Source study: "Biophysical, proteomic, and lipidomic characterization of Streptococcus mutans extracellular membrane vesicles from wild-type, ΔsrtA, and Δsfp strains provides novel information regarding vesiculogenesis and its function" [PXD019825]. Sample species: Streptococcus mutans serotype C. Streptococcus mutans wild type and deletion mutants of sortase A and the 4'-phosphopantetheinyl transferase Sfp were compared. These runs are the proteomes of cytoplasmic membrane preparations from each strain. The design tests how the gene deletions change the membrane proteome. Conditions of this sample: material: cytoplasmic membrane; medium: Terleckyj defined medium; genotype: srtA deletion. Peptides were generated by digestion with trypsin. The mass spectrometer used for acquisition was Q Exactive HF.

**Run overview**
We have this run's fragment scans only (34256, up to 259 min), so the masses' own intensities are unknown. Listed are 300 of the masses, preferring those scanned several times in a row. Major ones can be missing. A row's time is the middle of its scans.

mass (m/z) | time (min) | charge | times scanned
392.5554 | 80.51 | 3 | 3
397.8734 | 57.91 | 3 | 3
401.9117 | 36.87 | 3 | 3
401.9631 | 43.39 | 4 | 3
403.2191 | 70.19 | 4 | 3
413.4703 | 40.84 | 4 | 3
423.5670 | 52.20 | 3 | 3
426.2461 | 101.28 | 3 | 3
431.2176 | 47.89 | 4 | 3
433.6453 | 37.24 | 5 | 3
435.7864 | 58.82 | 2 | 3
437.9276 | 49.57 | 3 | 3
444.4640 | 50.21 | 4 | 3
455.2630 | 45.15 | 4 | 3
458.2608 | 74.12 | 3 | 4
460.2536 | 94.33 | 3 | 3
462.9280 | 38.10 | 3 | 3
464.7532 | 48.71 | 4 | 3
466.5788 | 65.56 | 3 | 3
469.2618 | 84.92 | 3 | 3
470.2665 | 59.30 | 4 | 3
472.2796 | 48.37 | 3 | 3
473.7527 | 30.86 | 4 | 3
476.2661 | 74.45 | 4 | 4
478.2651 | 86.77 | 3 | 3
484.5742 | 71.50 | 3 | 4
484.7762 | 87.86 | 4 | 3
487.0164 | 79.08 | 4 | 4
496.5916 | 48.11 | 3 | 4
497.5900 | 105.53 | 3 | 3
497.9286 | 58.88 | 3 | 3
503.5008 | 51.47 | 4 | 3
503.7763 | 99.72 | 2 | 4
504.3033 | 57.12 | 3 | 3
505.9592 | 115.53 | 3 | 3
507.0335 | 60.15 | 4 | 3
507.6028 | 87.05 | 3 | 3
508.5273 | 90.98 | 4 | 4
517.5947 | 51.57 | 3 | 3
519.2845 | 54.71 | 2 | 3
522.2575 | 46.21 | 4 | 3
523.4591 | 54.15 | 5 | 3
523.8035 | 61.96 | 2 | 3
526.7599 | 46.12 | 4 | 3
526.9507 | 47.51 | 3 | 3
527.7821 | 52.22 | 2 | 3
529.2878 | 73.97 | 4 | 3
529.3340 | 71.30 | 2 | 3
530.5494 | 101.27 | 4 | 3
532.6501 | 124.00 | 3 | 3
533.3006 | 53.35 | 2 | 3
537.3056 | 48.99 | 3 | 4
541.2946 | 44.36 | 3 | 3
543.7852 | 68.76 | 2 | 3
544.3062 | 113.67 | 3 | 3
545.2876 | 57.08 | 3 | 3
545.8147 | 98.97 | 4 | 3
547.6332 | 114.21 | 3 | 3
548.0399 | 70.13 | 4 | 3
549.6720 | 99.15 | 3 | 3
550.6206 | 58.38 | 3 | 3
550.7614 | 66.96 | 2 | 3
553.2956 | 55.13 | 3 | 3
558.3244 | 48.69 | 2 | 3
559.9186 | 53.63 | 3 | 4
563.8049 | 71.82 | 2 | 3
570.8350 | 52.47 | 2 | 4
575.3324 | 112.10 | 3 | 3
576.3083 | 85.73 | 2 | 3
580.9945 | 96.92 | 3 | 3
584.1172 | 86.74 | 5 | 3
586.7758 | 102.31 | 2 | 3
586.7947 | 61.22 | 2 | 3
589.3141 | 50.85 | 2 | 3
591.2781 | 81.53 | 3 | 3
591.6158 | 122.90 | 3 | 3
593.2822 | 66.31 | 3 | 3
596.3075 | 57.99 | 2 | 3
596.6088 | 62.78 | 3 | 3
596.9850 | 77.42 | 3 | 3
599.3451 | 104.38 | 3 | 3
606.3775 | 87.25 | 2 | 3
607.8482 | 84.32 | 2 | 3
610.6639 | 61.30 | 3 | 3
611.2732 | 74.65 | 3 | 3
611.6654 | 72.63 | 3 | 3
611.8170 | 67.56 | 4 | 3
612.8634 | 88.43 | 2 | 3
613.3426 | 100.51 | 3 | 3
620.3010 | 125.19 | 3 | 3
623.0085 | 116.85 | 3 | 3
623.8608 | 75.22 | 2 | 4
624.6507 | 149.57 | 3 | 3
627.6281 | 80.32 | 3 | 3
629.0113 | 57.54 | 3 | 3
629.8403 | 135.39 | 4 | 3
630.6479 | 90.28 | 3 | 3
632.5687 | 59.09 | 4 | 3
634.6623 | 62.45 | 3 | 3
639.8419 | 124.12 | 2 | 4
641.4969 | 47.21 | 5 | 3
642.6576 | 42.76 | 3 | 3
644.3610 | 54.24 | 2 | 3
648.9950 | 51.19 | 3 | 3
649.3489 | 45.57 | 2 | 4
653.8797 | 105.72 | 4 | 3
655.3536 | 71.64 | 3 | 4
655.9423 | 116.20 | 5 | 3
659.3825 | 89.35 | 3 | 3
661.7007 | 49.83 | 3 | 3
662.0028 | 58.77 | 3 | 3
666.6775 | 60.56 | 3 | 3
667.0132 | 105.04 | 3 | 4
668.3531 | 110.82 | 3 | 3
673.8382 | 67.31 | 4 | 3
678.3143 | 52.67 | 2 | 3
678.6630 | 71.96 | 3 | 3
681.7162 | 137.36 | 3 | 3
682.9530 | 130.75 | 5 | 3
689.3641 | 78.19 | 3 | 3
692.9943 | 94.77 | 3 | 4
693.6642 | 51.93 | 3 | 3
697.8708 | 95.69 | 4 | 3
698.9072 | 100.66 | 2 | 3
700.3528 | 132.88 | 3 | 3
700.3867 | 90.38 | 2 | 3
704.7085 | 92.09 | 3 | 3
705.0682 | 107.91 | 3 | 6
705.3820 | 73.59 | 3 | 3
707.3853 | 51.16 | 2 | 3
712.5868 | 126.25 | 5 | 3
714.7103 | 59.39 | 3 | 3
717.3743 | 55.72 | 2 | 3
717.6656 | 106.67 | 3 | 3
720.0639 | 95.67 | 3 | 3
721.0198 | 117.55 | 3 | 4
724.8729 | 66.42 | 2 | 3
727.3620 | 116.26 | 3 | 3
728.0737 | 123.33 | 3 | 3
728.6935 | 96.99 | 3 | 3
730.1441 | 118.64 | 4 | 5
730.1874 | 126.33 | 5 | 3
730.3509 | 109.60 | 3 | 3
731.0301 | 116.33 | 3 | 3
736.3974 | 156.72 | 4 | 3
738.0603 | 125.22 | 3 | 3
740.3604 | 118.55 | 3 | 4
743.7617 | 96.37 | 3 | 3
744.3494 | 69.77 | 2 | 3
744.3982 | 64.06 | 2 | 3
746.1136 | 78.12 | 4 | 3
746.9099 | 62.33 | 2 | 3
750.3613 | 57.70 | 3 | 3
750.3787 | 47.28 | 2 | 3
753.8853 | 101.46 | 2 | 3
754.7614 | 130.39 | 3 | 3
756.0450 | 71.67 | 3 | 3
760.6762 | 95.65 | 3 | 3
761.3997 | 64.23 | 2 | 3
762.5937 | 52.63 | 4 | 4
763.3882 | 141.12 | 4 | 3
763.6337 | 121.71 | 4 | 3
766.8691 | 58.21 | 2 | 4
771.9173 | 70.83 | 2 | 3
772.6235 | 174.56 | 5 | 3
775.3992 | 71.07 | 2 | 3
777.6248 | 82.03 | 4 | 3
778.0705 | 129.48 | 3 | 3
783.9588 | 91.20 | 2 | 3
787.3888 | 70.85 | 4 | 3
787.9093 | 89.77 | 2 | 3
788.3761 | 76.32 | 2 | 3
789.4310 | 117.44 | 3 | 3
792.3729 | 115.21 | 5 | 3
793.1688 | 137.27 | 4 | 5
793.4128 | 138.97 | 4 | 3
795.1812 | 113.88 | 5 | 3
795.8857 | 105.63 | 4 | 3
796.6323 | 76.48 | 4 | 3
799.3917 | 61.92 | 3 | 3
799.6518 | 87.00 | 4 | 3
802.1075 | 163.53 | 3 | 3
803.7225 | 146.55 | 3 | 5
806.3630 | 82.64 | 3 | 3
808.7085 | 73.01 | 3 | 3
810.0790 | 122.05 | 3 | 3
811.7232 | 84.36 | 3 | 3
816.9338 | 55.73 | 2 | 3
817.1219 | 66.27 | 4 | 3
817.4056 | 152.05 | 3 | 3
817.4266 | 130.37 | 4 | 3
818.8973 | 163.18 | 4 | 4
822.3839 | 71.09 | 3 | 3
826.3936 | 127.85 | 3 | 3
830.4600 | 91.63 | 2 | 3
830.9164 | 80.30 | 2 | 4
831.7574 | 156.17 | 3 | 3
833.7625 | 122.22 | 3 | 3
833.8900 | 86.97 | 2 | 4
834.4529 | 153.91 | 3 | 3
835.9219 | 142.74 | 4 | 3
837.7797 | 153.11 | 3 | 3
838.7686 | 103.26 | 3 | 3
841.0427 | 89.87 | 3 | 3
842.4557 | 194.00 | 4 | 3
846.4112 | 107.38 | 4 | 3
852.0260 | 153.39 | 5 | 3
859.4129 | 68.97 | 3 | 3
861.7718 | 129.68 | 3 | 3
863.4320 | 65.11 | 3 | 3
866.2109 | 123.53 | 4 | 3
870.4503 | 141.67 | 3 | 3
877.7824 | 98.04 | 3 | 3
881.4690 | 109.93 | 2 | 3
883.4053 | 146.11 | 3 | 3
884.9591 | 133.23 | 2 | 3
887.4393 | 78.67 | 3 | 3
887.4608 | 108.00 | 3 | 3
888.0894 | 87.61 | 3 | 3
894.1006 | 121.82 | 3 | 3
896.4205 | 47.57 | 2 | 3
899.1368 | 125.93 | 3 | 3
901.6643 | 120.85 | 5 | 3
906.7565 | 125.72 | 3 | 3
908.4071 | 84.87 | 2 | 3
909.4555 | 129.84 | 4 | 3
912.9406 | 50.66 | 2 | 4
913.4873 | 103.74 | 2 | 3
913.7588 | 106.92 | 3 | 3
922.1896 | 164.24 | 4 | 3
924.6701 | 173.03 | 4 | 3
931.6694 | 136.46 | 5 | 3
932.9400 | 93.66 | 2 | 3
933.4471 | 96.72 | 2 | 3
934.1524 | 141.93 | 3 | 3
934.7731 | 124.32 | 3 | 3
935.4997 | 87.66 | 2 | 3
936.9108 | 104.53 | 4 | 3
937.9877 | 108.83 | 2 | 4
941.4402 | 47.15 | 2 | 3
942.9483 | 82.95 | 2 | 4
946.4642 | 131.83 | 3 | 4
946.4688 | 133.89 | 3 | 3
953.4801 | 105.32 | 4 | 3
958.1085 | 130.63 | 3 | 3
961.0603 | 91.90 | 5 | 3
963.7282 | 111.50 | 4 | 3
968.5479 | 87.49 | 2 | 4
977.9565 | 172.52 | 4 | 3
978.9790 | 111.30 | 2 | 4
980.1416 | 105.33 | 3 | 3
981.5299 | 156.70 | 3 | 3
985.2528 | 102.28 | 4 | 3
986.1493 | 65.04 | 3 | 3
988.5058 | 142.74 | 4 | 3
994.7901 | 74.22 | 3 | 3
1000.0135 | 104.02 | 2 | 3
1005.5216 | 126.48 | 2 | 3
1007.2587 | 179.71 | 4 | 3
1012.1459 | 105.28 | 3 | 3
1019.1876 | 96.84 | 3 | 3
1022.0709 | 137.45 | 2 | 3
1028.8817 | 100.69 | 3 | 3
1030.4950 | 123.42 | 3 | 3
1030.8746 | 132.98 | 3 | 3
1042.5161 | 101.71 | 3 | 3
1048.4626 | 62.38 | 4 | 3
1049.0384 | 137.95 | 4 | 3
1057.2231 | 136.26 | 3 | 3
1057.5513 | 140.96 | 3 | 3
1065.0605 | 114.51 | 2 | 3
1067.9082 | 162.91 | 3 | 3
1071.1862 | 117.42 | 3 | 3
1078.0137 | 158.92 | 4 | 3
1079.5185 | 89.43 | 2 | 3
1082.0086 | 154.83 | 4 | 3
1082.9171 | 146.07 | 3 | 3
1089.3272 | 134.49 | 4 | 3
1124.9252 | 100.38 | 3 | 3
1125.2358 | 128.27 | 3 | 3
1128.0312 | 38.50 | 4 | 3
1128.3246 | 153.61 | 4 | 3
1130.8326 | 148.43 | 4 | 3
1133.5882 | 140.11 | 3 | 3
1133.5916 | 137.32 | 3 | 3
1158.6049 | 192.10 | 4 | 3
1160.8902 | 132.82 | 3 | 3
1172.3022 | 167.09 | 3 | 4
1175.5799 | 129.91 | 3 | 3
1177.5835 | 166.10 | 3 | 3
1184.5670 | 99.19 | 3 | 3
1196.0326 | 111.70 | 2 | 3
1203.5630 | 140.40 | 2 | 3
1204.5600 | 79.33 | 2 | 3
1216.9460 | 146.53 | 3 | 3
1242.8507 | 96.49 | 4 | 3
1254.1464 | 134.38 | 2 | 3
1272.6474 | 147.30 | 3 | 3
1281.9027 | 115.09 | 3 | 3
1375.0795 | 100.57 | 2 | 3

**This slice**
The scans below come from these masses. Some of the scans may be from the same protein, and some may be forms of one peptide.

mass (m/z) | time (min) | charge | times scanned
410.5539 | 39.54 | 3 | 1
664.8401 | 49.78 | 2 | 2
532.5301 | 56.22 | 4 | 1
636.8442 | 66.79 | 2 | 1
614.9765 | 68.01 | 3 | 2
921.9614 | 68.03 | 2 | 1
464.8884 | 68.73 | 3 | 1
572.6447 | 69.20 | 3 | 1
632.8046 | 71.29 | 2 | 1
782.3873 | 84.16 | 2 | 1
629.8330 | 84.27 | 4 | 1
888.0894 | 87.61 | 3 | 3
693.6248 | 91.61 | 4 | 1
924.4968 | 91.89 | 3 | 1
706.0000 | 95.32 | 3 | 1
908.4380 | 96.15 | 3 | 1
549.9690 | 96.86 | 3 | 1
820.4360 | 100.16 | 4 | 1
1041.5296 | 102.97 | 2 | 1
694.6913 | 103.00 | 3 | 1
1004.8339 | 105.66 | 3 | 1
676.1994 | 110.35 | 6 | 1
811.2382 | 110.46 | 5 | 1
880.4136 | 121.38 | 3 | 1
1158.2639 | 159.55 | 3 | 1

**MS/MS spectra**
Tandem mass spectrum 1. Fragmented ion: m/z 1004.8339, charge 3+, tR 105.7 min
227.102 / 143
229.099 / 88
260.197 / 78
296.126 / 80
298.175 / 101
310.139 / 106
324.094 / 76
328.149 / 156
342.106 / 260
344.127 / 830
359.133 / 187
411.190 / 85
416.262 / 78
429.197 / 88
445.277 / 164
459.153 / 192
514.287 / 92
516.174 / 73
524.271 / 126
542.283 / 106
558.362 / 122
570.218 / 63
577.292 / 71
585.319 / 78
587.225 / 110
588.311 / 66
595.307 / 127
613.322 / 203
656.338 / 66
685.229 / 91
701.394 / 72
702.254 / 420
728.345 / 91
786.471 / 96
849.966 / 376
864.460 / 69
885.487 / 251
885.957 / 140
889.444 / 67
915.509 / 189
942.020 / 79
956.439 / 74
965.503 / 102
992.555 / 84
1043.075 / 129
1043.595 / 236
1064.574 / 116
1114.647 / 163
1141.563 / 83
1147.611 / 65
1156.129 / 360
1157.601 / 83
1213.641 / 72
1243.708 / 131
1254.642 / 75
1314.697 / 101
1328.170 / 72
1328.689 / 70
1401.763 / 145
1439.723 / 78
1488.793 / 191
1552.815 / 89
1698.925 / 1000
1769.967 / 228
Candidates: {"WGDPMDPETTLAPLSSAEAKEEVLGQIK": "secure"}
Fragment matches: 227.102 int PE; 229.099 int PM; 260.197 y2; 298.175 int PLS; 310.139 int PET-H2O; 328.149 int PET; 344.127 int DPM; 359.133 b3; 429.197 int PETT; 445.277 y4; 459.153 int DPMD; 542.283 int PETTL; 558.362 y5; 587.225 b5; 613.322 int PETTLA; 701.394 y13 2+; 702.254 b6; 786.471 y7; 849.966 y16 2+; 885.487 y17 2+; 915.509 y8; 942.020 y18 2+; 992.555 y19 2+; 1043.075 y20 2+; 1043.595 y9; 1114.647 y10; 1147.611 y22-NH3 2+; 1156.129 y22 2+; 1213.641 y23 2+; 1243.708 y11; 1401.763 y13; 1488.793 y14; 1698.925 y16; 1769.967 y17

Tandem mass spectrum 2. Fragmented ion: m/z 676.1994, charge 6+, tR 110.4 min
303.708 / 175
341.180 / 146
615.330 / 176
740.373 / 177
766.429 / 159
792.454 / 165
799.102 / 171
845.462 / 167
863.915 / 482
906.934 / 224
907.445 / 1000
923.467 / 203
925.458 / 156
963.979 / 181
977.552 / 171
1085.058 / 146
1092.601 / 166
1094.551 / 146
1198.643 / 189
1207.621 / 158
Candidates: {"TLTGELVASSLAQGDTILIENHVGTPVKDDGKDYLIIR": "uncertain"}
Fragment matches: 615.330 b6; 766.429 y13 2+; 792.454 y6; 799.102 y21 3+; 845.462 y15 2+; 1085.058 y19 2+; 1092.601 y9; 1207.621 y10

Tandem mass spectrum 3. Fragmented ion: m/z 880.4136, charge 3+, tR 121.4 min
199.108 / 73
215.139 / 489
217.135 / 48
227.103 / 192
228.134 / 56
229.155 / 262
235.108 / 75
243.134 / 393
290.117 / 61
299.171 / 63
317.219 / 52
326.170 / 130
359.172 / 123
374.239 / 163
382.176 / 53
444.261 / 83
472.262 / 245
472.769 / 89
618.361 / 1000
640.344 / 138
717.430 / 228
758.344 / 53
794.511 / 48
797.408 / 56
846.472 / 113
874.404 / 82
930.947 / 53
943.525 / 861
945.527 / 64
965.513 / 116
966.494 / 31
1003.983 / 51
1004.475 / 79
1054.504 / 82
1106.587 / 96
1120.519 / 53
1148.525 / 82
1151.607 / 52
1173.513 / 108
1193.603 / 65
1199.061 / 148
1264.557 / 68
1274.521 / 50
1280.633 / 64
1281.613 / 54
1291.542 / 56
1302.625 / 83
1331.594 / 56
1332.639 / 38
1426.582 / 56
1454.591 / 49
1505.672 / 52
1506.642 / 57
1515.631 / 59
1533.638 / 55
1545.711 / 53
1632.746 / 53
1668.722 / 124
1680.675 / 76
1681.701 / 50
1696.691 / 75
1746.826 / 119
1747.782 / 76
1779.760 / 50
Candidates: unidentified

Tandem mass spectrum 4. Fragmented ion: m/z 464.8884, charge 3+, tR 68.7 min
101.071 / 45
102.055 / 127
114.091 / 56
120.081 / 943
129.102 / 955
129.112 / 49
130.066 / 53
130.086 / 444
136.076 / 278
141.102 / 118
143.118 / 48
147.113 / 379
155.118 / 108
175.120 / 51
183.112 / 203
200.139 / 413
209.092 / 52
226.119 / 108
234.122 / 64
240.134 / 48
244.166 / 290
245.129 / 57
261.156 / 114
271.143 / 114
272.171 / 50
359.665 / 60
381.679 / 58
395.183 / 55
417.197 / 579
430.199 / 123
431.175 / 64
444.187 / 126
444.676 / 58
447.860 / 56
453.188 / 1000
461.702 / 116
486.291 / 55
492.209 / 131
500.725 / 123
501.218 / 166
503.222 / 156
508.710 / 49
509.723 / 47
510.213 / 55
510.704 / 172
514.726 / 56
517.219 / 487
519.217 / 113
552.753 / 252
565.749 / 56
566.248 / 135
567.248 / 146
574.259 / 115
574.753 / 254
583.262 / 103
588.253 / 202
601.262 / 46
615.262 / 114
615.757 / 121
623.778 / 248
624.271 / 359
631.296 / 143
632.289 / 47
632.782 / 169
Candidates: {"NLFLTYDQVNK, carrying a calcium ion in place of two protons (+37.947 Da) at an undetermined site": "probable"}
Fragment matches: 101.071 imm(Q); 120.081 imm(F); 129.102 y1-H2O; 130.086 y1-NH3; 136.076 imm(Y); 147.113 y1; 200.139 a2; 261.156 y2; 444.187 y7-H2O 2+; 444.676 y7-NH3 2+; 453.188 y7 2+; 500.725 y8-H2O 2+; 501.218 y8-NH3 2+; 509.723 y8 2+; 574.259 y9-H2O 2+; 574.753 y9-NH3 2+; 583.262 y9 2+; 631.296 y10-NH3 2+

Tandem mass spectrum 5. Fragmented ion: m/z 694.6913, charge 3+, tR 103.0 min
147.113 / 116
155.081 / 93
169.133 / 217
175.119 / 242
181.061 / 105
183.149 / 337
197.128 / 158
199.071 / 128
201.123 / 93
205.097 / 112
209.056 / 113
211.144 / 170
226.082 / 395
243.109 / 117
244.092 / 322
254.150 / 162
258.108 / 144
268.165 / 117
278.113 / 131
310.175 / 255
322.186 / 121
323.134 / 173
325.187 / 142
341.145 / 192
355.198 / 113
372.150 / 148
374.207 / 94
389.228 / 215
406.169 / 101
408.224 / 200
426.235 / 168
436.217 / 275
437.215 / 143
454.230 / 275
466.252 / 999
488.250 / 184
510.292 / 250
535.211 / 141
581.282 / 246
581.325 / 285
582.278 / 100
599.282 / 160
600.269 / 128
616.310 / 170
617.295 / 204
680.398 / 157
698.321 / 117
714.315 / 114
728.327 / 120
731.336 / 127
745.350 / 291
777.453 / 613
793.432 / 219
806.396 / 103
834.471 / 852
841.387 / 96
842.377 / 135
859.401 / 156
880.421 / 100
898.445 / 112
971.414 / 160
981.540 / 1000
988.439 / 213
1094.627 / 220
Candidates: {"ENPIYNQEIFGPVASIYK": "secure"}
Fragment matches: 147.113 y1; 155.081 int GP; 169.133 int PV-CO; 183.149 int PI-CO; 197.128 int PV; 201.123 int SI; 205.097 int FG; 211.144 int PI; 226.082 b2-H2O; 243.109 int NQ; 244.092 b2; 254.150 int GPV; 258.108 int QE; 268.165 int PVA; 278.113 int YN; 310.175 y2; 323.134 b3-H2O; 325.187 int NPI; 341.145 b3; 355.198 int PVAS; 372.150 int NQE; 374.207 int PIY; 389.228 y7 2+; 406.169 int YNQ; 426.235 a4; 436.217 b4-H2O; 454.230 b4; 488.250 int NPIY; 510.292 y4; 535.211 int YNQE; 581.325 y5; 599.282 b5-H2O; 600.269 b5-NH3; 616.310 int PIYNQ; 617.295 b5; 680.398 y6; 714.315 b6-NH3; 731.336 b6; 745.350 int PIYNQE; 777.453 y7; 806.396 y14-NH3 2+; 834.471 y8; 841.387 b7-H2O; 842.377 b7-NH3; 859.401 b7; 971.414 b8-NH3; 981.540 y9; 988.439 b8; 1094.627 y10
Looks chimeric with: ALHDNFSIKEGLMTTIHAYTGDQMVLDGPHR, 5+, precursor 694.34. Ions: 175.119 y1; 322.186 b3; 437.215 b4; 466.252 y4; 581.282 y5; 698.321 b6; 793.432 y7; 898.445 b8

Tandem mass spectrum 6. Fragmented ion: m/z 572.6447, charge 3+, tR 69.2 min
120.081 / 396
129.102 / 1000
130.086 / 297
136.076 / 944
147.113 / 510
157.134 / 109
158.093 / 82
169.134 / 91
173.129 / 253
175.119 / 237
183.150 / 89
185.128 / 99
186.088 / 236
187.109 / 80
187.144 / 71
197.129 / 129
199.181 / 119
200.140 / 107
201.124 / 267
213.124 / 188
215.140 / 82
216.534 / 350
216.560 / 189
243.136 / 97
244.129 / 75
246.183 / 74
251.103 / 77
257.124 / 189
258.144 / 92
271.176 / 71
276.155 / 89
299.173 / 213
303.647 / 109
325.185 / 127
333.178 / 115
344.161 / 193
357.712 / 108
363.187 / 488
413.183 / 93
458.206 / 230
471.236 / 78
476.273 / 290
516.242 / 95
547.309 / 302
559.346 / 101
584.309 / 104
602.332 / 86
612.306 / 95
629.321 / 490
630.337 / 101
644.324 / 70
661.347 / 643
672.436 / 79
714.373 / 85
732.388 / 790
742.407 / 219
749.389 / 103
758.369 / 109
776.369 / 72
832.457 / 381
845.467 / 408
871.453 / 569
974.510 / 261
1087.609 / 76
Candidates: {"LSDKNALELANALSEK": "secure"}
Fragment matches: 129.102 y1-H2O; 130.086 y1-NH3; 147.113 y1; 157.134 int AL-CO; 158.093 int NA-CO; 173.129 a2; 185.128 int AL; 186.088 int NA; 201.124 b2; 215.140 int LE-CO; 243.136 int LE; 244.129 int DK; 257.124 int ANA; 258.144 y2-H2O; 276.155 y2; 299.173 int NAL; 363.187 y3; 476.273 y4; 547.309 y5; 612.306 b6-NH3; 629.321 b6; 644.324 y6-NH3; 661.347 y6; 714.373 y7-H2O; 732.388 y7; 742.407 b7; 845.467 y8; 871.453 b8; 974.510 y9; 1087.609 y10

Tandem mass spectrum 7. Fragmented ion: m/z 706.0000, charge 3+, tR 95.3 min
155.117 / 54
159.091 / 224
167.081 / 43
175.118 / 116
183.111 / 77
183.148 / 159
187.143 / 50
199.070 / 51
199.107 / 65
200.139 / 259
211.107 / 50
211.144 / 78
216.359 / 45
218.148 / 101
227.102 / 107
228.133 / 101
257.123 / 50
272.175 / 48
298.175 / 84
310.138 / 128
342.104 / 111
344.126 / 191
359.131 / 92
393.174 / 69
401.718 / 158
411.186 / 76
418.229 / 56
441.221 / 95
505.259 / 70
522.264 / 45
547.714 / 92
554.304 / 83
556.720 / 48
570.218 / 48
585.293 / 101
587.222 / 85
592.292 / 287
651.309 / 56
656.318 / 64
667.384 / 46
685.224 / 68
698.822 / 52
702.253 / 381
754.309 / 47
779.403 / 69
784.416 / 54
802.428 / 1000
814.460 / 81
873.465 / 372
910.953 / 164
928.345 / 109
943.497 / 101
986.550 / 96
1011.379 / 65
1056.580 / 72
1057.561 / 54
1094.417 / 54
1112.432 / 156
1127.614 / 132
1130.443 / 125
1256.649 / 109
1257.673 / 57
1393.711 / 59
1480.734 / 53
Compared with scan 1, this peptide measures about 896.50 Da lighter. Recurring here: that scan's b3, b5 and b6. Shifted by that mass, divided by the ion's charge: that scan's y10 to 218.148 (y2 here), y13 to 505.259 (y5 here), y14 to 592.292 (y6 here), y16 to 802.428 (y8 here), y16 2+ to 401.718 (y8 2+ here).
Candidates: {"WGDPMDPETTLAPLSSAEAK": "secure"}
Fragment matches: 159.091 imm(W); 183.148 int PL-CO; 199.107 int PE-CO; 200.139 y2-H2O; 211.144 int PL; 218.148 y2; 227.102 int PE; 298.175 int PLS; 344.126 int DPM; 359.131 b3; 401.718 y8 2+; 418.229 y4; 505.259 y5; 570.218 int PMDPE; 587.222 b5; 592.292 y6; 702.253 b6; 784.416 y8-H2O; 802.428 y8; 873.465 y9; 928.345 b8; 986.550 y10; 1011.379 b9-H2O; 1112.432 b10-H2O; 1130.443 b10
Looks chimeric with: NLDTAGAQQTPGWSHEALEFLIHER, 4+, precursor 705.85. Ions: 175.118 y1; 228.133 b2; 441.221 y3; 554.304 y4; 667.384 y5; 814.460 y6; 943.497 y7; 1056.580 y8; 1127.614 y9; 1393.711 y11

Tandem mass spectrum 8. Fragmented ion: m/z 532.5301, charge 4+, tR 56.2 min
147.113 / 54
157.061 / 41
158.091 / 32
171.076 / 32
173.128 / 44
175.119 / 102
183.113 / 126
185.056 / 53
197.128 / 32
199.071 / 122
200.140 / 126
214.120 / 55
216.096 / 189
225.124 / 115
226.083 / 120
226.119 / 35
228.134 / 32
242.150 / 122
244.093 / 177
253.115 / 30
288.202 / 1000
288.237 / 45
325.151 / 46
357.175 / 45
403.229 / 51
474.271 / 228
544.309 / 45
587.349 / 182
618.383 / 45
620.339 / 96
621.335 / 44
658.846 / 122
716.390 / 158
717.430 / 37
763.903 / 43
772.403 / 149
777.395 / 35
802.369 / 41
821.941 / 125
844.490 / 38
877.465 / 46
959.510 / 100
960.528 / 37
Candidates: {"NELQVNLNDKDKEIADLR": "secure"}
Fragment matches: 158.091 y1-NH3; 175.119 y1; 200.140 int QV-CO; 214.120 int VN; 216.096 a2; 226.083 b2-H2O; 228.134 int QV; 242.150 int LQ; 244.093 b2; 288.202 y2; 357.175 b3; 403.229 y3; 474.271 y4; 544.309 y9 2+; 587.349 y5; 658.846 y11 2+; 716.390 y6; 763.903 y13-NH3 2+; 772.403 y13 2+; 821.941 y14 2+; 844.490 y7; 877.465 y15-NH3 2+; 959.510 y8

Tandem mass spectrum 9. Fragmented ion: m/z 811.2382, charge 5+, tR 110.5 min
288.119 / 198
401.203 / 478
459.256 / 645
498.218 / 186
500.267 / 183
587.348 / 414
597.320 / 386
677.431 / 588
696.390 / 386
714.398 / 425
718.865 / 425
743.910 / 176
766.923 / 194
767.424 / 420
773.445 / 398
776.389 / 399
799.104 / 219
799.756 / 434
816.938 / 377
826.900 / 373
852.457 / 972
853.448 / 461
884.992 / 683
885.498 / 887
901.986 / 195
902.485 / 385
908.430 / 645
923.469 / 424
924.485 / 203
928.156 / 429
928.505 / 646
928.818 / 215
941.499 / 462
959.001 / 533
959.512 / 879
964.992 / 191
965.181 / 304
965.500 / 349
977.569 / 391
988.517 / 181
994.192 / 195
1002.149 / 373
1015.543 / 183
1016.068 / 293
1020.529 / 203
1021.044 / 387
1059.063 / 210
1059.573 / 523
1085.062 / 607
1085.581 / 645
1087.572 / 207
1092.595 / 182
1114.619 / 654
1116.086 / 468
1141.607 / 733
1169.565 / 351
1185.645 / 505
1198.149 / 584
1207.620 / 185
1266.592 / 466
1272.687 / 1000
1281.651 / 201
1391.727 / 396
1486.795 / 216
Candidates: {"TLTGELVASSLAQGDTILIENHVGTPVKDDGKDYLIIR": "probable"}
Fragment matches: 288.119 int TGE; 401.203 int LTGE; 597.320 b6-H2O; 677.431 y5; 696.390 b7-H2O; 714.398 b7; 767.424 b8-H2O; 799.104 y21 3+; 816.938 y14 2+; 941.499 b10-H2O; 959.512 b10; 977.569 y8; 994.192 y27 3+; 1020.529 y18 2+; 1085.062 y19 2+; 1087.572 b32 3+; 1092.595 y9; 1141.607 y20 2+; 1198.149 y21 2+; 1207.620 y10

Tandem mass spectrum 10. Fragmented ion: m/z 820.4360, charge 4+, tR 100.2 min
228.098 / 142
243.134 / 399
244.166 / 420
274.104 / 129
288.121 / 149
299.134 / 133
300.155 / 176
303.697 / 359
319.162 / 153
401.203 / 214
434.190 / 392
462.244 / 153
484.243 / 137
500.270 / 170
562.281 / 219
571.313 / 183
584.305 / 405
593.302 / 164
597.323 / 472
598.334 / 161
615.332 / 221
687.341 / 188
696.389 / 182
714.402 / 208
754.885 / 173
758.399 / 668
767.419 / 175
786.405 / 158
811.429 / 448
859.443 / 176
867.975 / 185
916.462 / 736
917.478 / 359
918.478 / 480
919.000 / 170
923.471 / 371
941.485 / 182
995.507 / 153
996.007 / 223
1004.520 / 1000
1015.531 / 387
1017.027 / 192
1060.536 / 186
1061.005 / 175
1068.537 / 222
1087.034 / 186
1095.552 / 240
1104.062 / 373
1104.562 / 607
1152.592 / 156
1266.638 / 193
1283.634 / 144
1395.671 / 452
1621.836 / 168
Relative to scan 9, the neutral mass is about 773.44 Da lighter. The peaks in common include that scan's b7. Shifted by that mass, divided by the ion's charge: that scan's y9 to 319.162 (y3 here), y10 to 434.190 (y4 here), y20 2+ to 754.885 (y14 2+ here), y21 2+ to 811.429 (y15 2+ here).
Candidates: {"TLTGELVASSLAQGDTILIENHVGTPVKDDGK": "secure"}
Fragment matches: 243.134 int EL; 274.104 int GDT; 300.155 int GEL; 319.162 y3; 401.203 int LTGE; 434.190 y4; 484.243 b5-H2O; 562.281 y5; 597.323 b6-H2O; 615.332 b6; 696.389 b7-H2O; 714.402 b7; 754.885 y14 2+; 758.399 y7; 767.419 b8-H2O; 811.429 y15 2+; 859.443 y8; 867.975 y16 2+; 916.462 y9; 918.478 y17 2+; 941.485 b10-H2O; 995.507 y19-H2O 2+; 996.007 y19-NH3 2+; 1004.520 y19 2+; 1015.531 y10; 1068.537 y20 2+; 1095.552 y21-NH3 2+; 1104.062 y21 2+; 1104.562 y21 2+ M+1; 1152.592 y11; 1266.638 y12; 1395.671 y13; 1621.836 y15

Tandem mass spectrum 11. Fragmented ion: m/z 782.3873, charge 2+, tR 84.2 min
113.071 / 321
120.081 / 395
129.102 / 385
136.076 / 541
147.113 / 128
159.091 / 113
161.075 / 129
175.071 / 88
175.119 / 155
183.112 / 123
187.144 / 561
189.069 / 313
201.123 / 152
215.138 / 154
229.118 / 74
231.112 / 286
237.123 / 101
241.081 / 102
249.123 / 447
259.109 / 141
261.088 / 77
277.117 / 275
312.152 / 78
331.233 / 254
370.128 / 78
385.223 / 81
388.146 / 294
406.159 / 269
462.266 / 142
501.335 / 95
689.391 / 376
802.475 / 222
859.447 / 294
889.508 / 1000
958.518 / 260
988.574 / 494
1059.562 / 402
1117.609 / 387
Candidates: {"GMEEEVSINLSSLR": "secure"}
Fragment matches: 161.075 a2; 175.119 y1; 189.069 b2; 462.266 y4; 689.391 y6; 802.475 y7; 889.508 y8; 988.574 y9; 1117.609 y10
Looks chimeric with: EFEVTVENDGIIAK, 2+, precursor 782.39. Ions: 147.113 y1; 277.117 b2; 331.233 y3; 406.159 b3; 501.335 y5; 859.447 y8; 958.518 y9; 1059.562 y10

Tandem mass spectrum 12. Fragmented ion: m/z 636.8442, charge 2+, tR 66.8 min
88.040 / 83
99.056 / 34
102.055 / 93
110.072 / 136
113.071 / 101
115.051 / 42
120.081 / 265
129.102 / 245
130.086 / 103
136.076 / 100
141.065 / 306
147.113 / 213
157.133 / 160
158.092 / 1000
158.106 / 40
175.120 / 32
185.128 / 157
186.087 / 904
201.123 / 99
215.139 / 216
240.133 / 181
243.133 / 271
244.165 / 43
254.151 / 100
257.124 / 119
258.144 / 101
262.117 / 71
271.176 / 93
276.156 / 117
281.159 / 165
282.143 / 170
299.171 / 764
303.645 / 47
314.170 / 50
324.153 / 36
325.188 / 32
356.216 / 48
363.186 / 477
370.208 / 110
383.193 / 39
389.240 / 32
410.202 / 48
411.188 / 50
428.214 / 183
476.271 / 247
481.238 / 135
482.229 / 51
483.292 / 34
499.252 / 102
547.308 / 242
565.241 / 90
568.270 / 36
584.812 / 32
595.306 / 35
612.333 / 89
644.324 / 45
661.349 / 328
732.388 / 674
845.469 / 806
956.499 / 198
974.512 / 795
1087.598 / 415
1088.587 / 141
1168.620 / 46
Against scan 6, this peptide measures about 443.24 Da lighter. Recurring here: scan 6's y3, y4, y5, y6, y7, y8, y9 and y10. Moved by the same mass: scan 6's b6 to 186.087 (b2 here), b7 to 299.171 (b3 here), b8 to 428.214 (b4 here).
Candidates: {"NALELANALSEK": "secure"}
Fragment matches: 102.055 imm(E); 129.102 y1-H2O; 130.086 y1-NH3; 147.113 y1; 157.133 int AL-CO; 158.092 a2; 185.128 int AL; 186.087 b2; 201.123 int LS; 215.139 int LE-CO; 243.133 int LE; 257.124 int ANA; 258.144 y2-H2O; 271.176 a3; 276.156 y2; 281.159 b3-H2O; 282.143 b3-NH3; 299.171 b3; 314.170 int ALE; 356.216 int LEL; 363.186 y3; 370.208 int LANA; 410.202 b4-H2O; 411.188 b4-NH3; 428.214 b4; 476.271 y4; 547.308 y5; 595.306 b6-NH3; 612.333 b6; 644.324 y6-NH3; 661.349 y6; 732.388 y7; 845.469 y8; 956.499 y9-H2O; 974.512 y9; 1087.598 y10

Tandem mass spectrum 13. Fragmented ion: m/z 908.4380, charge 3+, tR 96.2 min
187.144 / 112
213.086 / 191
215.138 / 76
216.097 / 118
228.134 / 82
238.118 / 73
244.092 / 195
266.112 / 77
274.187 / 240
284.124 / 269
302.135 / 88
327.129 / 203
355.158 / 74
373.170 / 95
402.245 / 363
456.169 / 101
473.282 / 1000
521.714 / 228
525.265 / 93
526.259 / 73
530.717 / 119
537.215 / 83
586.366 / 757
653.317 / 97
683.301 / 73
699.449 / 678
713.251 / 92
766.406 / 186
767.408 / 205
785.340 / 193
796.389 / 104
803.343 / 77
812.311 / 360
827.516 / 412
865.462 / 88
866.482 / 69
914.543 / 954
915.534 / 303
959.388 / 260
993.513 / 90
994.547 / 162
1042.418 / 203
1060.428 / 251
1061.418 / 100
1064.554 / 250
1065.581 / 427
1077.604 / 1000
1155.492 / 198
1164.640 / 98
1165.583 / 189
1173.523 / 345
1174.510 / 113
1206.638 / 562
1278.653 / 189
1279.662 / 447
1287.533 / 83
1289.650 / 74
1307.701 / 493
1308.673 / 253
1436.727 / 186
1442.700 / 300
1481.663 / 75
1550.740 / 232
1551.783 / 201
Candidates: {"C(cam)PHC(cam)GTVFTINETEYSQLLAQVR": "secure"}
Fragment matches: 187.144 int TI-CO; 215.138 int TI; 216.097 int SQ; 228.134 int IN; 244.092 int NE; 274.187 y2; 402.245 y3; 473.282 y4; 521.714 b9-H2O 2+; 530.717 b9 2+; 586.366 y5; 699.449 y6; 713.251 b6; 812.311 b7; 827.516 y7; 914.543 y8; 959.388 b8; 1042.418 b9-H2O; 1060.428 b9; 1077.604 y9; 1155.492 b10-H2O; 1173.523 b10; 1206.638 y10; 1307.701 y11; 1436.727 y12

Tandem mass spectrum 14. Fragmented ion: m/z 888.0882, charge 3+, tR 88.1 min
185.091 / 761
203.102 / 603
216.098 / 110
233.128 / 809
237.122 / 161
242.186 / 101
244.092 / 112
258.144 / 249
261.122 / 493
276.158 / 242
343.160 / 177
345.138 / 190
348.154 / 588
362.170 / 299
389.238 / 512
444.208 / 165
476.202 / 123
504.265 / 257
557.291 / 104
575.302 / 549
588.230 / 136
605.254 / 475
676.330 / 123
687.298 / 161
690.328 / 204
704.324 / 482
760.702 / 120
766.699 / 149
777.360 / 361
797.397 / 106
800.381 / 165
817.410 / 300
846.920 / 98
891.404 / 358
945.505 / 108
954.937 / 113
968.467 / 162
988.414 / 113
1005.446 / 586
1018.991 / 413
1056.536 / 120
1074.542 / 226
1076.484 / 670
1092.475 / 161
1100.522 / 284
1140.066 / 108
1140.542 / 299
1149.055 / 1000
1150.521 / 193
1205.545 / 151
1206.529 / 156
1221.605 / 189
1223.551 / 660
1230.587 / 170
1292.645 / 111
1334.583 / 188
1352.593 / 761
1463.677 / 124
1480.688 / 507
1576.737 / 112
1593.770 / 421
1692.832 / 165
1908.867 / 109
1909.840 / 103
Candidates: {"TTYPYTNEVLKEFANNSDADLEK": "secure"}
Fragment matches: 185.091 b2-H2O; 203.102 b2; 216.098 int TN; 233.128 int YP-CO; 242.186 int LK; 244.092 int NE; 258.144 y2-H2O; 261.122 int YP; 276.158 y2; 343.160 int NEV; 345.138 int TNE; 348.154 b3-H2O; 362.170 int TYP; 389.238 y3; 444.208 int TNEV; 504.265 y4; 557.291 y5-H2O; 575.302 y5; 605.254 int PYTNE; 690.328 y6; 704.324 int PYTNEV; 777.360 y7; 797.397 y14 2+; 846.920 y15 2+; 891.404 y8; 968.467 y17 2+; 988.414 y9-NH3; 1005.446 y9; 1018.991 y18 2+; 1076.484 y10; 1100.522 y19 2+; 1140.542 y20-NH3 2+; 1149.055 y20 2+; 1205.545 y11-H2O; 1206.529 y11-NH3; 1223.551 y11; 1230.587 y21 2+; 1292.645 b11-H2O; 1334.583 y12-H2O; 1352.593 y12; 1480.688 y13; 1576.737 y14-NH3; 1593.770 y14; 1692.832 y15

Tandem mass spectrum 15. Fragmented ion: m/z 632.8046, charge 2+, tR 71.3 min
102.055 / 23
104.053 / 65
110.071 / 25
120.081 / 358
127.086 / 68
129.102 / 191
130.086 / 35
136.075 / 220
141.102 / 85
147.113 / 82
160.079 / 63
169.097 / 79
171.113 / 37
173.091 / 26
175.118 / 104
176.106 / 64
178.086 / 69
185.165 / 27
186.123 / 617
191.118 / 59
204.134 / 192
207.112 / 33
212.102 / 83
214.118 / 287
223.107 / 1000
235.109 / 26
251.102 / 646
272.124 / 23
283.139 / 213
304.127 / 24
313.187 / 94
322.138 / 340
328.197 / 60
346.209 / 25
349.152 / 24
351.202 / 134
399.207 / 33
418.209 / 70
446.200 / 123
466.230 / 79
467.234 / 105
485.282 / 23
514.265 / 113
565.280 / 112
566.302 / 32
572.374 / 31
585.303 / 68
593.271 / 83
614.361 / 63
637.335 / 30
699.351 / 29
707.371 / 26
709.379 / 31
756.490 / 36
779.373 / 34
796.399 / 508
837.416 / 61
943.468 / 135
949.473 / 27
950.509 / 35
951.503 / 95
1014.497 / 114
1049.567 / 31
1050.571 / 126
Candidates: {"SYAFPNAYFGK": "secure"}
Fragment matches: 120.081 imm(F); 129.102 y1-H2O; 130.086 y1-NH3; 136.075 imm(Y); 147.113 y1; 186.123 y2-H2O; 204.134 y2; 207.112 int YA-CO; 212.102 int PN; 223.107 a2; 235.109 int YA; 251.102 b2; 283.139 int PNA; 304.127 b3-H2O; 322.138 b3; 349.152 int NAY; 351.202 y3; 446.200 int PNAY; 514.265 y4; 585.303 y5; 593.271 int PNAYF; 699.351 y6; 779.373 y7-NH3; 796.399 y7; 943.468 y8; 1014.497 y9

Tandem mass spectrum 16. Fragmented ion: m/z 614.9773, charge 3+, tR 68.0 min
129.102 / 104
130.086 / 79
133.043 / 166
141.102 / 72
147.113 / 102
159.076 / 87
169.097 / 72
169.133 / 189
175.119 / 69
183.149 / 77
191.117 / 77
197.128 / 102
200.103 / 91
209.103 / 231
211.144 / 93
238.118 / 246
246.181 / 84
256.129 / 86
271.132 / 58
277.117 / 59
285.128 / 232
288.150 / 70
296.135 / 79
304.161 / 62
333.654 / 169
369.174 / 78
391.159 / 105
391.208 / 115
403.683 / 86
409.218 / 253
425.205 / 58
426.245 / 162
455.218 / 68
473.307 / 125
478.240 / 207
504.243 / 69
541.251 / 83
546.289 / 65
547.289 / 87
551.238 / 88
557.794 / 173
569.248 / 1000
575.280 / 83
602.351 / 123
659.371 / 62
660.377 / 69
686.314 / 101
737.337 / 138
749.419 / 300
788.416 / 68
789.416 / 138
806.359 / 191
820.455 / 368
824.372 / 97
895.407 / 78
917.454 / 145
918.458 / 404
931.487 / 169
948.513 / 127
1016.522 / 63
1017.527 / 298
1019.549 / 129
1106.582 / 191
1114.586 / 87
Candidates: {"HASIC(cam)PASAQAFENLVK": "secure"}
Fragment matches: 129.102 y1-H2O; 130.086 y1-NH3; 133.043 imm(C(cam)); 141.102 int PA-CO; 147.113 y1; 159.076 int AS; 169.097 int PA; 200.103 int AQ; 209.103 b2; 238.118 int PAS-H2O; 246.181 y2; 256.129 int PAS; 277.117 int FE; 285.128 b5 2+; 296.135 b3; 333.654 b6 2+; 369.174 b7 2+; 391.159 int FEN; 391.208 b4-H2O; 403.683 b8-H2O 2+; 409.218 b4; 473.307 y4; 504.243 int FENL; 541.251 a5; 551.238 b5-H2O; 569.248 b5; 602.351 y5; 737.337 b7; 749.419 y6; 806.359 b8-H2O; 820.455 y7; 824.372 b8; 895.407 b9; 931.487 y8-NH3; 948.513 y8; 1019.549 y9; 1106.582 y10

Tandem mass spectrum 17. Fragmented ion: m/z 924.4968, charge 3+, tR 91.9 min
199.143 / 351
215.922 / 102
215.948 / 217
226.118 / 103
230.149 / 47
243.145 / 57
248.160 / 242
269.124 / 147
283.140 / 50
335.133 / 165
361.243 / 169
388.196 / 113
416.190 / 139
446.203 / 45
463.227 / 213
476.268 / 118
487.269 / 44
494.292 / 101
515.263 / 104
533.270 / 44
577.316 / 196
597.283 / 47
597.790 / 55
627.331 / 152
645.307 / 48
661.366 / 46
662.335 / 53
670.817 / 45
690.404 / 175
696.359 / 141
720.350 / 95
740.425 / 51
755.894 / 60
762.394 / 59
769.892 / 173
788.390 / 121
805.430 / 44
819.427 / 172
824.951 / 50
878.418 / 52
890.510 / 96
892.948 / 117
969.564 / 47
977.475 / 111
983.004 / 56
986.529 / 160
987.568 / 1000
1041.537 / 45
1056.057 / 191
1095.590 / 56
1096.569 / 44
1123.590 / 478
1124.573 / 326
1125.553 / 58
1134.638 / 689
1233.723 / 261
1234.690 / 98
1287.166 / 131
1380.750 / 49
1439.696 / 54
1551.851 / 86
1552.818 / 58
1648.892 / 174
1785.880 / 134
Candidates: {"VVYGNKPIDHPGNFVFPTVLTDITK": "secure"}
Fragment matches: 199.143 b2; 230.149 y2-H2O; 243.145 int NK; 248.160 y2; 269.124 int PGN; 335.133 int YGN; 361.243 y3; 416.190 int PGNF; 463.227 int YGNK; 476.268 y4; 494.292 y9 2+; 515.263 b5-H2O; 533.270 b5; 577.316 y5; 627.331 int PTVLTD; 661.366 b6; 690.404 y6; 696.359 b13 2+; 769.892 b14 2+; 819.427 b15 2+; 824.951 y15 2+; 890.510 y8; 892.948 b16 2+; 969.564 y9-H2O; 983.004 b18-H2O 2+; 986.529 b9; 987.568 y9; 1041.537 b19 2+; 1056.057 y19 2+; 1095.590 a10; 1123.590 b10; 1134.638 y10; 1233.723 y11; 1287.166 y23 2+; 1380.750 y12; 1551.851 y14; 1648.892 y15

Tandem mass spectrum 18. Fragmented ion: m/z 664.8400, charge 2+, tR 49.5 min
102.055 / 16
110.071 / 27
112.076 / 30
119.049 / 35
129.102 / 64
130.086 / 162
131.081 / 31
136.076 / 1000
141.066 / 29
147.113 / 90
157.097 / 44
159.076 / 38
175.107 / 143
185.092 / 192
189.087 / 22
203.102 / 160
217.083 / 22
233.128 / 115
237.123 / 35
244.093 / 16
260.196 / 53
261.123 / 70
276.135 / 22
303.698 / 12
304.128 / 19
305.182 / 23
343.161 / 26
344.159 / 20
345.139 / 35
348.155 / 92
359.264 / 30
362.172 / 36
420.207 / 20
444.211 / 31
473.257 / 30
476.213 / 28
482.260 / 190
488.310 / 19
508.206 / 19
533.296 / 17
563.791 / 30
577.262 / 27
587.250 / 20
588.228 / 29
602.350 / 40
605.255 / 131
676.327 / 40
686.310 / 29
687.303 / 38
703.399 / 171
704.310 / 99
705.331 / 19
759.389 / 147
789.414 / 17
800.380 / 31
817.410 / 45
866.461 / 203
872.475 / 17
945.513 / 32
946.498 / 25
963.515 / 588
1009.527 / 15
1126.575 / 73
Against scan 14, the neutral mass is about 1333.58 Da lighter. Shared peaks include scan 14's b2. Moved by the same mass, divided by the ion's charge: scan 14's y13 to 147.113 (y1 here), y14 to 260.196 (y2 here), y15 to 359.264 (y3 here), y20 2+ to 482.260 (y8 2+ here), y21 2+ to 563.791 (y9 2+ here).
Candidates: {"TTYPYTNEVLK": "secure"}
Fragment matches: 102.055 imm(E); 129.102 y1-H2O; 130.086 y1-NH3; 136.076 imm(Y); 147.113 y1; 175.107 a2; 185.092 b2-H2O; 203.102 b2; 233.128 int YP-CO; 244.093 int NE; 260.196 y2; 261.123 int YP; 343.161 int NEV; 344.159 int TYP-H2O; 345.139 int TNE; 348.155 b3-H2O; 359.264 y3; 362.172 int TYP; 444.211 int TNEV; 473.257 y8-H2O 2+; 476.213 int PYTN; 482.260 y8 2+; 488.310 y4; 508.206 int YTNE; 563.791 y9 2+; 602.350 y5; 605.255 int PYTNE; 703.399 y6; 866.461 y7; 963.515 y8; 1126.575 y9

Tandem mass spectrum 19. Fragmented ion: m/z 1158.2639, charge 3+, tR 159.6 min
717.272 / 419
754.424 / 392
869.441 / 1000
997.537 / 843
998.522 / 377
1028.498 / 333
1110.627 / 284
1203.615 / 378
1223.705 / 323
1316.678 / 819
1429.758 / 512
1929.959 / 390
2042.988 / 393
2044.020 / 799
Candidates: {"KSALELGGNDAFLILEDADFELLKDTIFFAR selected as M+1": "probable"}
Fragment matches: 754.424 y6; 869.441 y7; 997.537 y8; 1110.627 y9; 1203.615 b12; 1223.705 y10; 1316.678 b13; 1429.758 b14; 1929.959 y16

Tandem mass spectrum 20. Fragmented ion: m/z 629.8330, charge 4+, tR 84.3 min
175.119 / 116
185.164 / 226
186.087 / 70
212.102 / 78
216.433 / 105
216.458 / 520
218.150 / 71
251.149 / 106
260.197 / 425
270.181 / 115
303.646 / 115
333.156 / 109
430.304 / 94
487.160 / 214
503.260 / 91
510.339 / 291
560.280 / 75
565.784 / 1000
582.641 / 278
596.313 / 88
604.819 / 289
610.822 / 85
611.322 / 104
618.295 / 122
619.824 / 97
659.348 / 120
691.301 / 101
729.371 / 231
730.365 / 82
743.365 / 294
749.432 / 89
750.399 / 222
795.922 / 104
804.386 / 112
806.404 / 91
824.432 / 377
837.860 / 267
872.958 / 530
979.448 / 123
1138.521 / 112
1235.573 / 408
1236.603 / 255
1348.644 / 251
Candidates: no confident match

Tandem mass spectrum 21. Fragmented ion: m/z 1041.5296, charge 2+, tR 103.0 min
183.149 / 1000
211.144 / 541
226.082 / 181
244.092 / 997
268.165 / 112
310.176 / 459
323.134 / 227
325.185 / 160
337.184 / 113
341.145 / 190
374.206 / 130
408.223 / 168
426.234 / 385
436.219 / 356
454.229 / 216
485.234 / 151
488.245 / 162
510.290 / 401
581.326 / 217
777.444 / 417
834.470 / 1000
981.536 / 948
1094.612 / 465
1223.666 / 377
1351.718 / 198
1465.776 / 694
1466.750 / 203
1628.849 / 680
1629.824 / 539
Same neutral mass as scan 5, in a different charge state and at about the same time. The peaks in common include scan 5's b4, y2, y4, y5, y7, y8, y9 and y10.
Candidates: {"ENPIYNQEIFGPVASIYK": "secure"}
Fragment matches: 183.149 int PI-CO; 211.144 int PI; 226.082 b2-H2O; 244.092 b2; 268.165 int PVA; 310.176 y2; 323.134 b3-H2O; 325.185 int NPI; 341.145 b3; 374.206 int PIY; 426.234 a4; 436.219 b4-H2O; 454.229 b4; 485.234 int NQEI; 510.290 y4; 581.326 y5; 777.444 y7; 834.470 y8; 981.536 y9; 1094.612 y10; 1223.666 y11; 1351.718 y12; 1465.776 y13; 1628.849 y14

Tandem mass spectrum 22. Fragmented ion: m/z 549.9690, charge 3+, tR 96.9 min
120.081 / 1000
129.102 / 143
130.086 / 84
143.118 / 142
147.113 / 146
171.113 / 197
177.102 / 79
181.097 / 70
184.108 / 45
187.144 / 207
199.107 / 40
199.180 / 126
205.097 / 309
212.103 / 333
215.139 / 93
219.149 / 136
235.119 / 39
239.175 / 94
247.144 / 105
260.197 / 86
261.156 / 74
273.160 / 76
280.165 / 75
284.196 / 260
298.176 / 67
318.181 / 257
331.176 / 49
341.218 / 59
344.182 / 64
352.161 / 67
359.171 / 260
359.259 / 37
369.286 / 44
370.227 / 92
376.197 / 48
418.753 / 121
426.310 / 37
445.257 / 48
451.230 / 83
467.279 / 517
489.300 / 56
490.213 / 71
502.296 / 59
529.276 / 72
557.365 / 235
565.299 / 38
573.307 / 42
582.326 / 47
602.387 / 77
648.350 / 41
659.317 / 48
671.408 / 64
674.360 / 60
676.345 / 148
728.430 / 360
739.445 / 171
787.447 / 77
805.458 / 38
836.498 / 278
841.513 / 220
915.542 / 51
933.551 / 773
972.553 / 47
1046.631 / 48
Candidates: {"VFAPNFMIGNPTVLK": "secure"}
Fragment matches: 120.081 imm(F); 129.102 y1-H2O; 130.086 y1-NH3; 147.113 y1; 219.149 a2; 247.144 b2; 260.197 y2; 280.165 int PTV-H2O; 298.176 int PTV; 318.181 b3; 359.171 int PNF; 490.213 int PNFM; 529.276 b5; 557.365 y5; 648.350 a6; 659.317 b6-NH3; 671.408 y6; 676.345 b6; 728.430 y7; 841.513 y8; 972.553 y9
Looks chimeric with: FGLIGLLPPHIQTLK, 3+, precursor 549.67. Ions: 205.097 b2; 489.300 y4; 602.387 y5; 739.445 y6; 836.498 y7; 933.551 y8; 1046.631 y9

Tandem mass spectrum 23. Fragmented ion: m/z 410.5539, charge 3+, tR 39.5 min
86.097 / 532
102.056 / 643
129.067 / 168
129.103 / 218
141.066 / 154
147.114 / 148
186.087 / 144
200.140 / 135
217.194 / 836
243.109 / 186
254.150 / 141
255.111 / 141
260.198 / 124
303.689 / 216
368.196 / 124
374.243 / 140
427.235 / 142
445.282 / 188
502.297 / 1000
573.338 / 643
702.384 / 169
Candidates: {"GGASIAAEAGANLK": "secure"}
Fragment matches: 86.097 imm(L/I); 102.056 imm(E); 129.067 int GA; 129.103 y1-H2O; 147.114 y1; 186.087 b3; 243.109 int GAN; 255.111 b4-H2O; 260.198 y2; 368.196 b5-H2O; 374.243 y3; 445.282 y4; 502.297 y5; 573.338 y6; 702.384 y7

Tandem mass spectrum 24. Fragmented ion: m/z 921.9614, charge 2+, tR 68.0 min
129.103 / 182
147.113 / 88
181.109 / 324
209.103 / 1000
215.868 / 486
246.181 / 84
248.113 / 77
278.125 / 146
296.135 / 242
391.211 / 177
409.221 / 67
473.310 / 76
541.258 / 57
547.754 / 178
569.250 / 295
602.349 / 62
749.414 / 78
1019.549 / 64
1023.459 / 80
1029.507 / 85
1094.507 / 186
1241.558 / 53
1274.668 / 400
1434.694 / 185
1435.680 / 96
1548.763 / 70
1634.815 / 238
Same neutral mass as scan 16, in a different charge state and at about the same time. The peaks in common include that scan's b4, b5, y1, y2, y4, y5, y6 and y9.
Candidates: {"HASIC(cam)PASAQAFENLVK": "secure"}
Fragment matches: 129.103 y1-H2O; 147.113 y1; 181.109 a2; 209.103 b2; 246.181 y2; 278.125 b3-H2O; 296.135 b3; 391.211 b4-H2O; 409.221 b4; 473.310 y4; 547.754 b11 2+; 569.250 b5; 602.349 y5; 749.414 y6; 1019.549 y9; 1023.459 b10; 1094.507 b11; 1241.558 b12; 1274.668 y12; 1434.694 y13; 1634.815 y15

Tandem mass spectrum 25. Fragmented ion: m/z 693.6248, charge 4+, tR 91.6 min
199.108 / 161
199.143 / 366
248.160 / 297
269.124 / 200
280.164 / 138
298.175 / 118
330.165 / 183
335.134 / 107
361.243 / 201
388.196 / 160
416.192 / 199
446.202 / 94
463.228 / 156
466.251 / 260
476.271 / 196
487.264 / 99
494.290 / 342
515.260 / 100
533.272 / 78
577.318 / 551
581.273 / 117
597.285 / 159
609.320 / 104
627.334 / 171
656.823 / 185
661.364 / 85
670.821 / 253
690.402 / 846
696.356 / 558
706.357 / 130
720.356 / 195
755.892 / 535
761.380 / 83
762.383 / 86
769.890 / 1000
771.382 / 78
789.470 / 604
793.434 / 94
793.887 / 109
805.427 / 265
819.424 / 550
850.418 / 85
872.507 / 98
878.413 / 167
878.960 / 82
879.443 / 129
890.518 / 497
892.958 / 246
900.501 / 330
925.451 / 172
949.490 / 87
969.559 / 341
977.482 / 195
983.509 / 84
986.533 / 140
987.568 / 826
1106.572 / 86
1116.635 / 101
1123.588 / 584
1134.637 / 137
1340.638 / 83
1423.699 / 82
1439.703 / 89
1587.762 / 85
The same neutral mass as scan 17, in a different charge state and at about the same time. Shared peaks include scan 17's y3, y4, y5, y6, y8, y9, y9 2+ and y10.
Candidates: {"VVYGNKPIDHPGNFVFPTVLTDITK": "secure"}
Fragment matches: 199.108 int PT; 199.143 b2; 248.160 y2; 269.124 int PGN; 280.164 int PTV-H2O; 298.175 int PTV; 330.165 int LTD; 335.134 int YGN; 361.243 y3; 416.192 int PGNF; 463.228 int YGNK; 476.271 y4; 494.290 y9 2+; 515.260 b5-H2O; 533.272 b5; 577.318 y5; 627.334 int PTVLTD; 661.364 b6; 690.402 y6; 696.356 b13 2+; 761.380 b14-NH3 2+; 769.890 b14 2+; 789.470 y7; 819.424 b15 2+; 872.507 y8-H2O; 890.518 y8; 892.958 b16 2+; 969.559 y9-H2O; 986.533 b9; 987.568 y9; 1116.635 y10-H2O; 1123.588 b10; 1134.637 y10

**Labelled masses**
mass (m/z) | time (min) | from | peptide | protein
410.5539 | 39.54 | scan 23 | GGASIAAEAGANLK | NAD-dependent succinate-semialdehyde dehydrogenase (A0AAX1K196)
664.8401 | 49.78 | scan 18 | TTYPYTNEVLK | NAD-dependent succinate-semialdehyde dehydrogenase (A0AAX1K196)
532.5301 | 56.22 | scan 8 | NELQVNLNDKDKEIADLR | Serine/threonine-protein kinase MRCK beta (Q8DU01)
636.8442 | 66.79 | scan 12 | NALELANALSEK | Serine/threonine-protein kinase MRCK beta (Q8DU01)
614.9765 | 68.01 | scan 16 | HASIC(cam)PASAQAFENLVK | NAD-dependent succinate-semialdehyde dehydrogenase (A0AAX1K196)
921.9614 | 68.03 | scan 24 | HASIC(cam)PASAQAFENLVK | NAD-dependent succinate-semialdehyde dehydrogenase (A0AAX1K196)
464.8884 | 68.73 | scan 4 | NLFLTYDQVNK with a calcium ion in place of two protons (+37.947 Da) (unlocalised) | NAD-dependent succinate-semialdehyde dehydrogenase (A0AAX1K196)
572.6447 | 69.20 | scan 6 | LSDKNALELANALSEK | Serine/threonine-protein kinase MRCK beta (Q8DU01)
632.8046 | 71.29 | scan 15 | SYAFPNAYFGK | Serine/threonine-protein kinase MRCK beta (Q8DU01)
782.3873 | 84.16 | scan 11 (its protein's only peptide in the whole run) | GMEEEVSINLSSLR | Uncharacterized protein (A0AAX1K3P3) (rests on one peptide)
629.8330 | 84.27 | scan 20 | unknown | -
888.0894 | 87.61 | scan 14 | TTYPYTNEVLKEFANNSDADLEK | NAD-dependent succinate-semialdehyde dehydrogenase (A0AAX1K196)
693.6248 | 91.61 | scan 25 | VVYGNKPIDHPGNFVFPTVLTDITK | NAD-dependent succinate-semialdehyde dehydrogenase (A0AAX1K196)
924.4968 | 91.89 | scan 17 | VVYGNKPIDHPGNFVFPTVLTDITK | NAD-dependent succinate-semialdehyde dehydrogenase (A0AAX1K196)
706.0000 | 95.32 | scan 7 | WGDPMDPETTLAPLSSAEAK | NAD-dependent succinate-semialdehyde dehydrogenase (A0AAX1K196)
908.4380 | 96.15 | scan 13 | C(cam)PHC(cam)GTVFTINETEYSQLLAQVR | Serine/threonine-protein kinase MRCK beta (Q8DU01)
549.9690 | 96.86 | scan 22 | VFAPNFMIGNPTVLK | NAD-dependent succinate-semialdehyde dehydrogenase (A0AAX1K196)
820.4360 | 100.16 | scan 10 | TLTGELVASSLAQGDTILIENHVGTPVKDDGK | groES
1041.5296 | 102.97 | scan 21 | ENPIYNQEIFGPVASIYK | NAD-dependent succinate-semialdehyde dehydrogenase (A0AAX1K196)
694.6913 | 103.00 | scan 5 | ENPIYNQEIFGPVASIYK | NAD-dependent succinate-semialdehyde dehydrogenase (A0AAX1K196)
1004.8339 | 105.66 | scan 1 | WGDPMDPETTLAPLSSAEAKEEVLGQIK | NAD-dependent succinate-semialdehyde dehydrogenase (A0AAX1K196)
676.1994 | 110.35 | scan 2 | TLTGELVASSLAQGDTILIENHVGTPVKDDGKDYLIIR (uncertain) | groES, if the peptide is right
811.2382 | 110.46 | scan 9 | TLTGELVASSLAQGDTILIENHVGTPVKDDGKDYLIIR | groES
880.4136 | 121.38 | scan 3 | unknown | -
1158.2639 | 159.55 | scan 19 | KSALELGGNDAFLILEDADFELLKDTIFFAR selected as M+1 | NAD-dependent succinate-semialdehyde dehydrogenase (A0AAX1K196)

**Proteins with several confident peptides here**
- Scans 1, 4, 5, 7, 14, 16, 17, 18, 19, 21, 22, 23, 24 and 25: 11 peptides of NAD-dependent succinate-semialdehyde dehydrogenase (IGS65_007430, A0AAX1K196). These scans cover residues 5-27, 141-172, 183-193, 211-255, 293-320 and 329-371 of its 458 residues.
- Scans 6, 8, 12, 13 and 15: 5 peptides of Serine/threonine-protein kinase MRCK beta (SMU_1158c, Q8DU01). These scans cover residues 6-28, 53-70, 76-91 and 192-202 of its 418 residues.
- Scans 9 and 10: 2 peptides of Co-chaperonin GroES (groES, A0AAX1K352). These scans cover residues 48-85 of its 95 residues. Scan 2 may belong here too.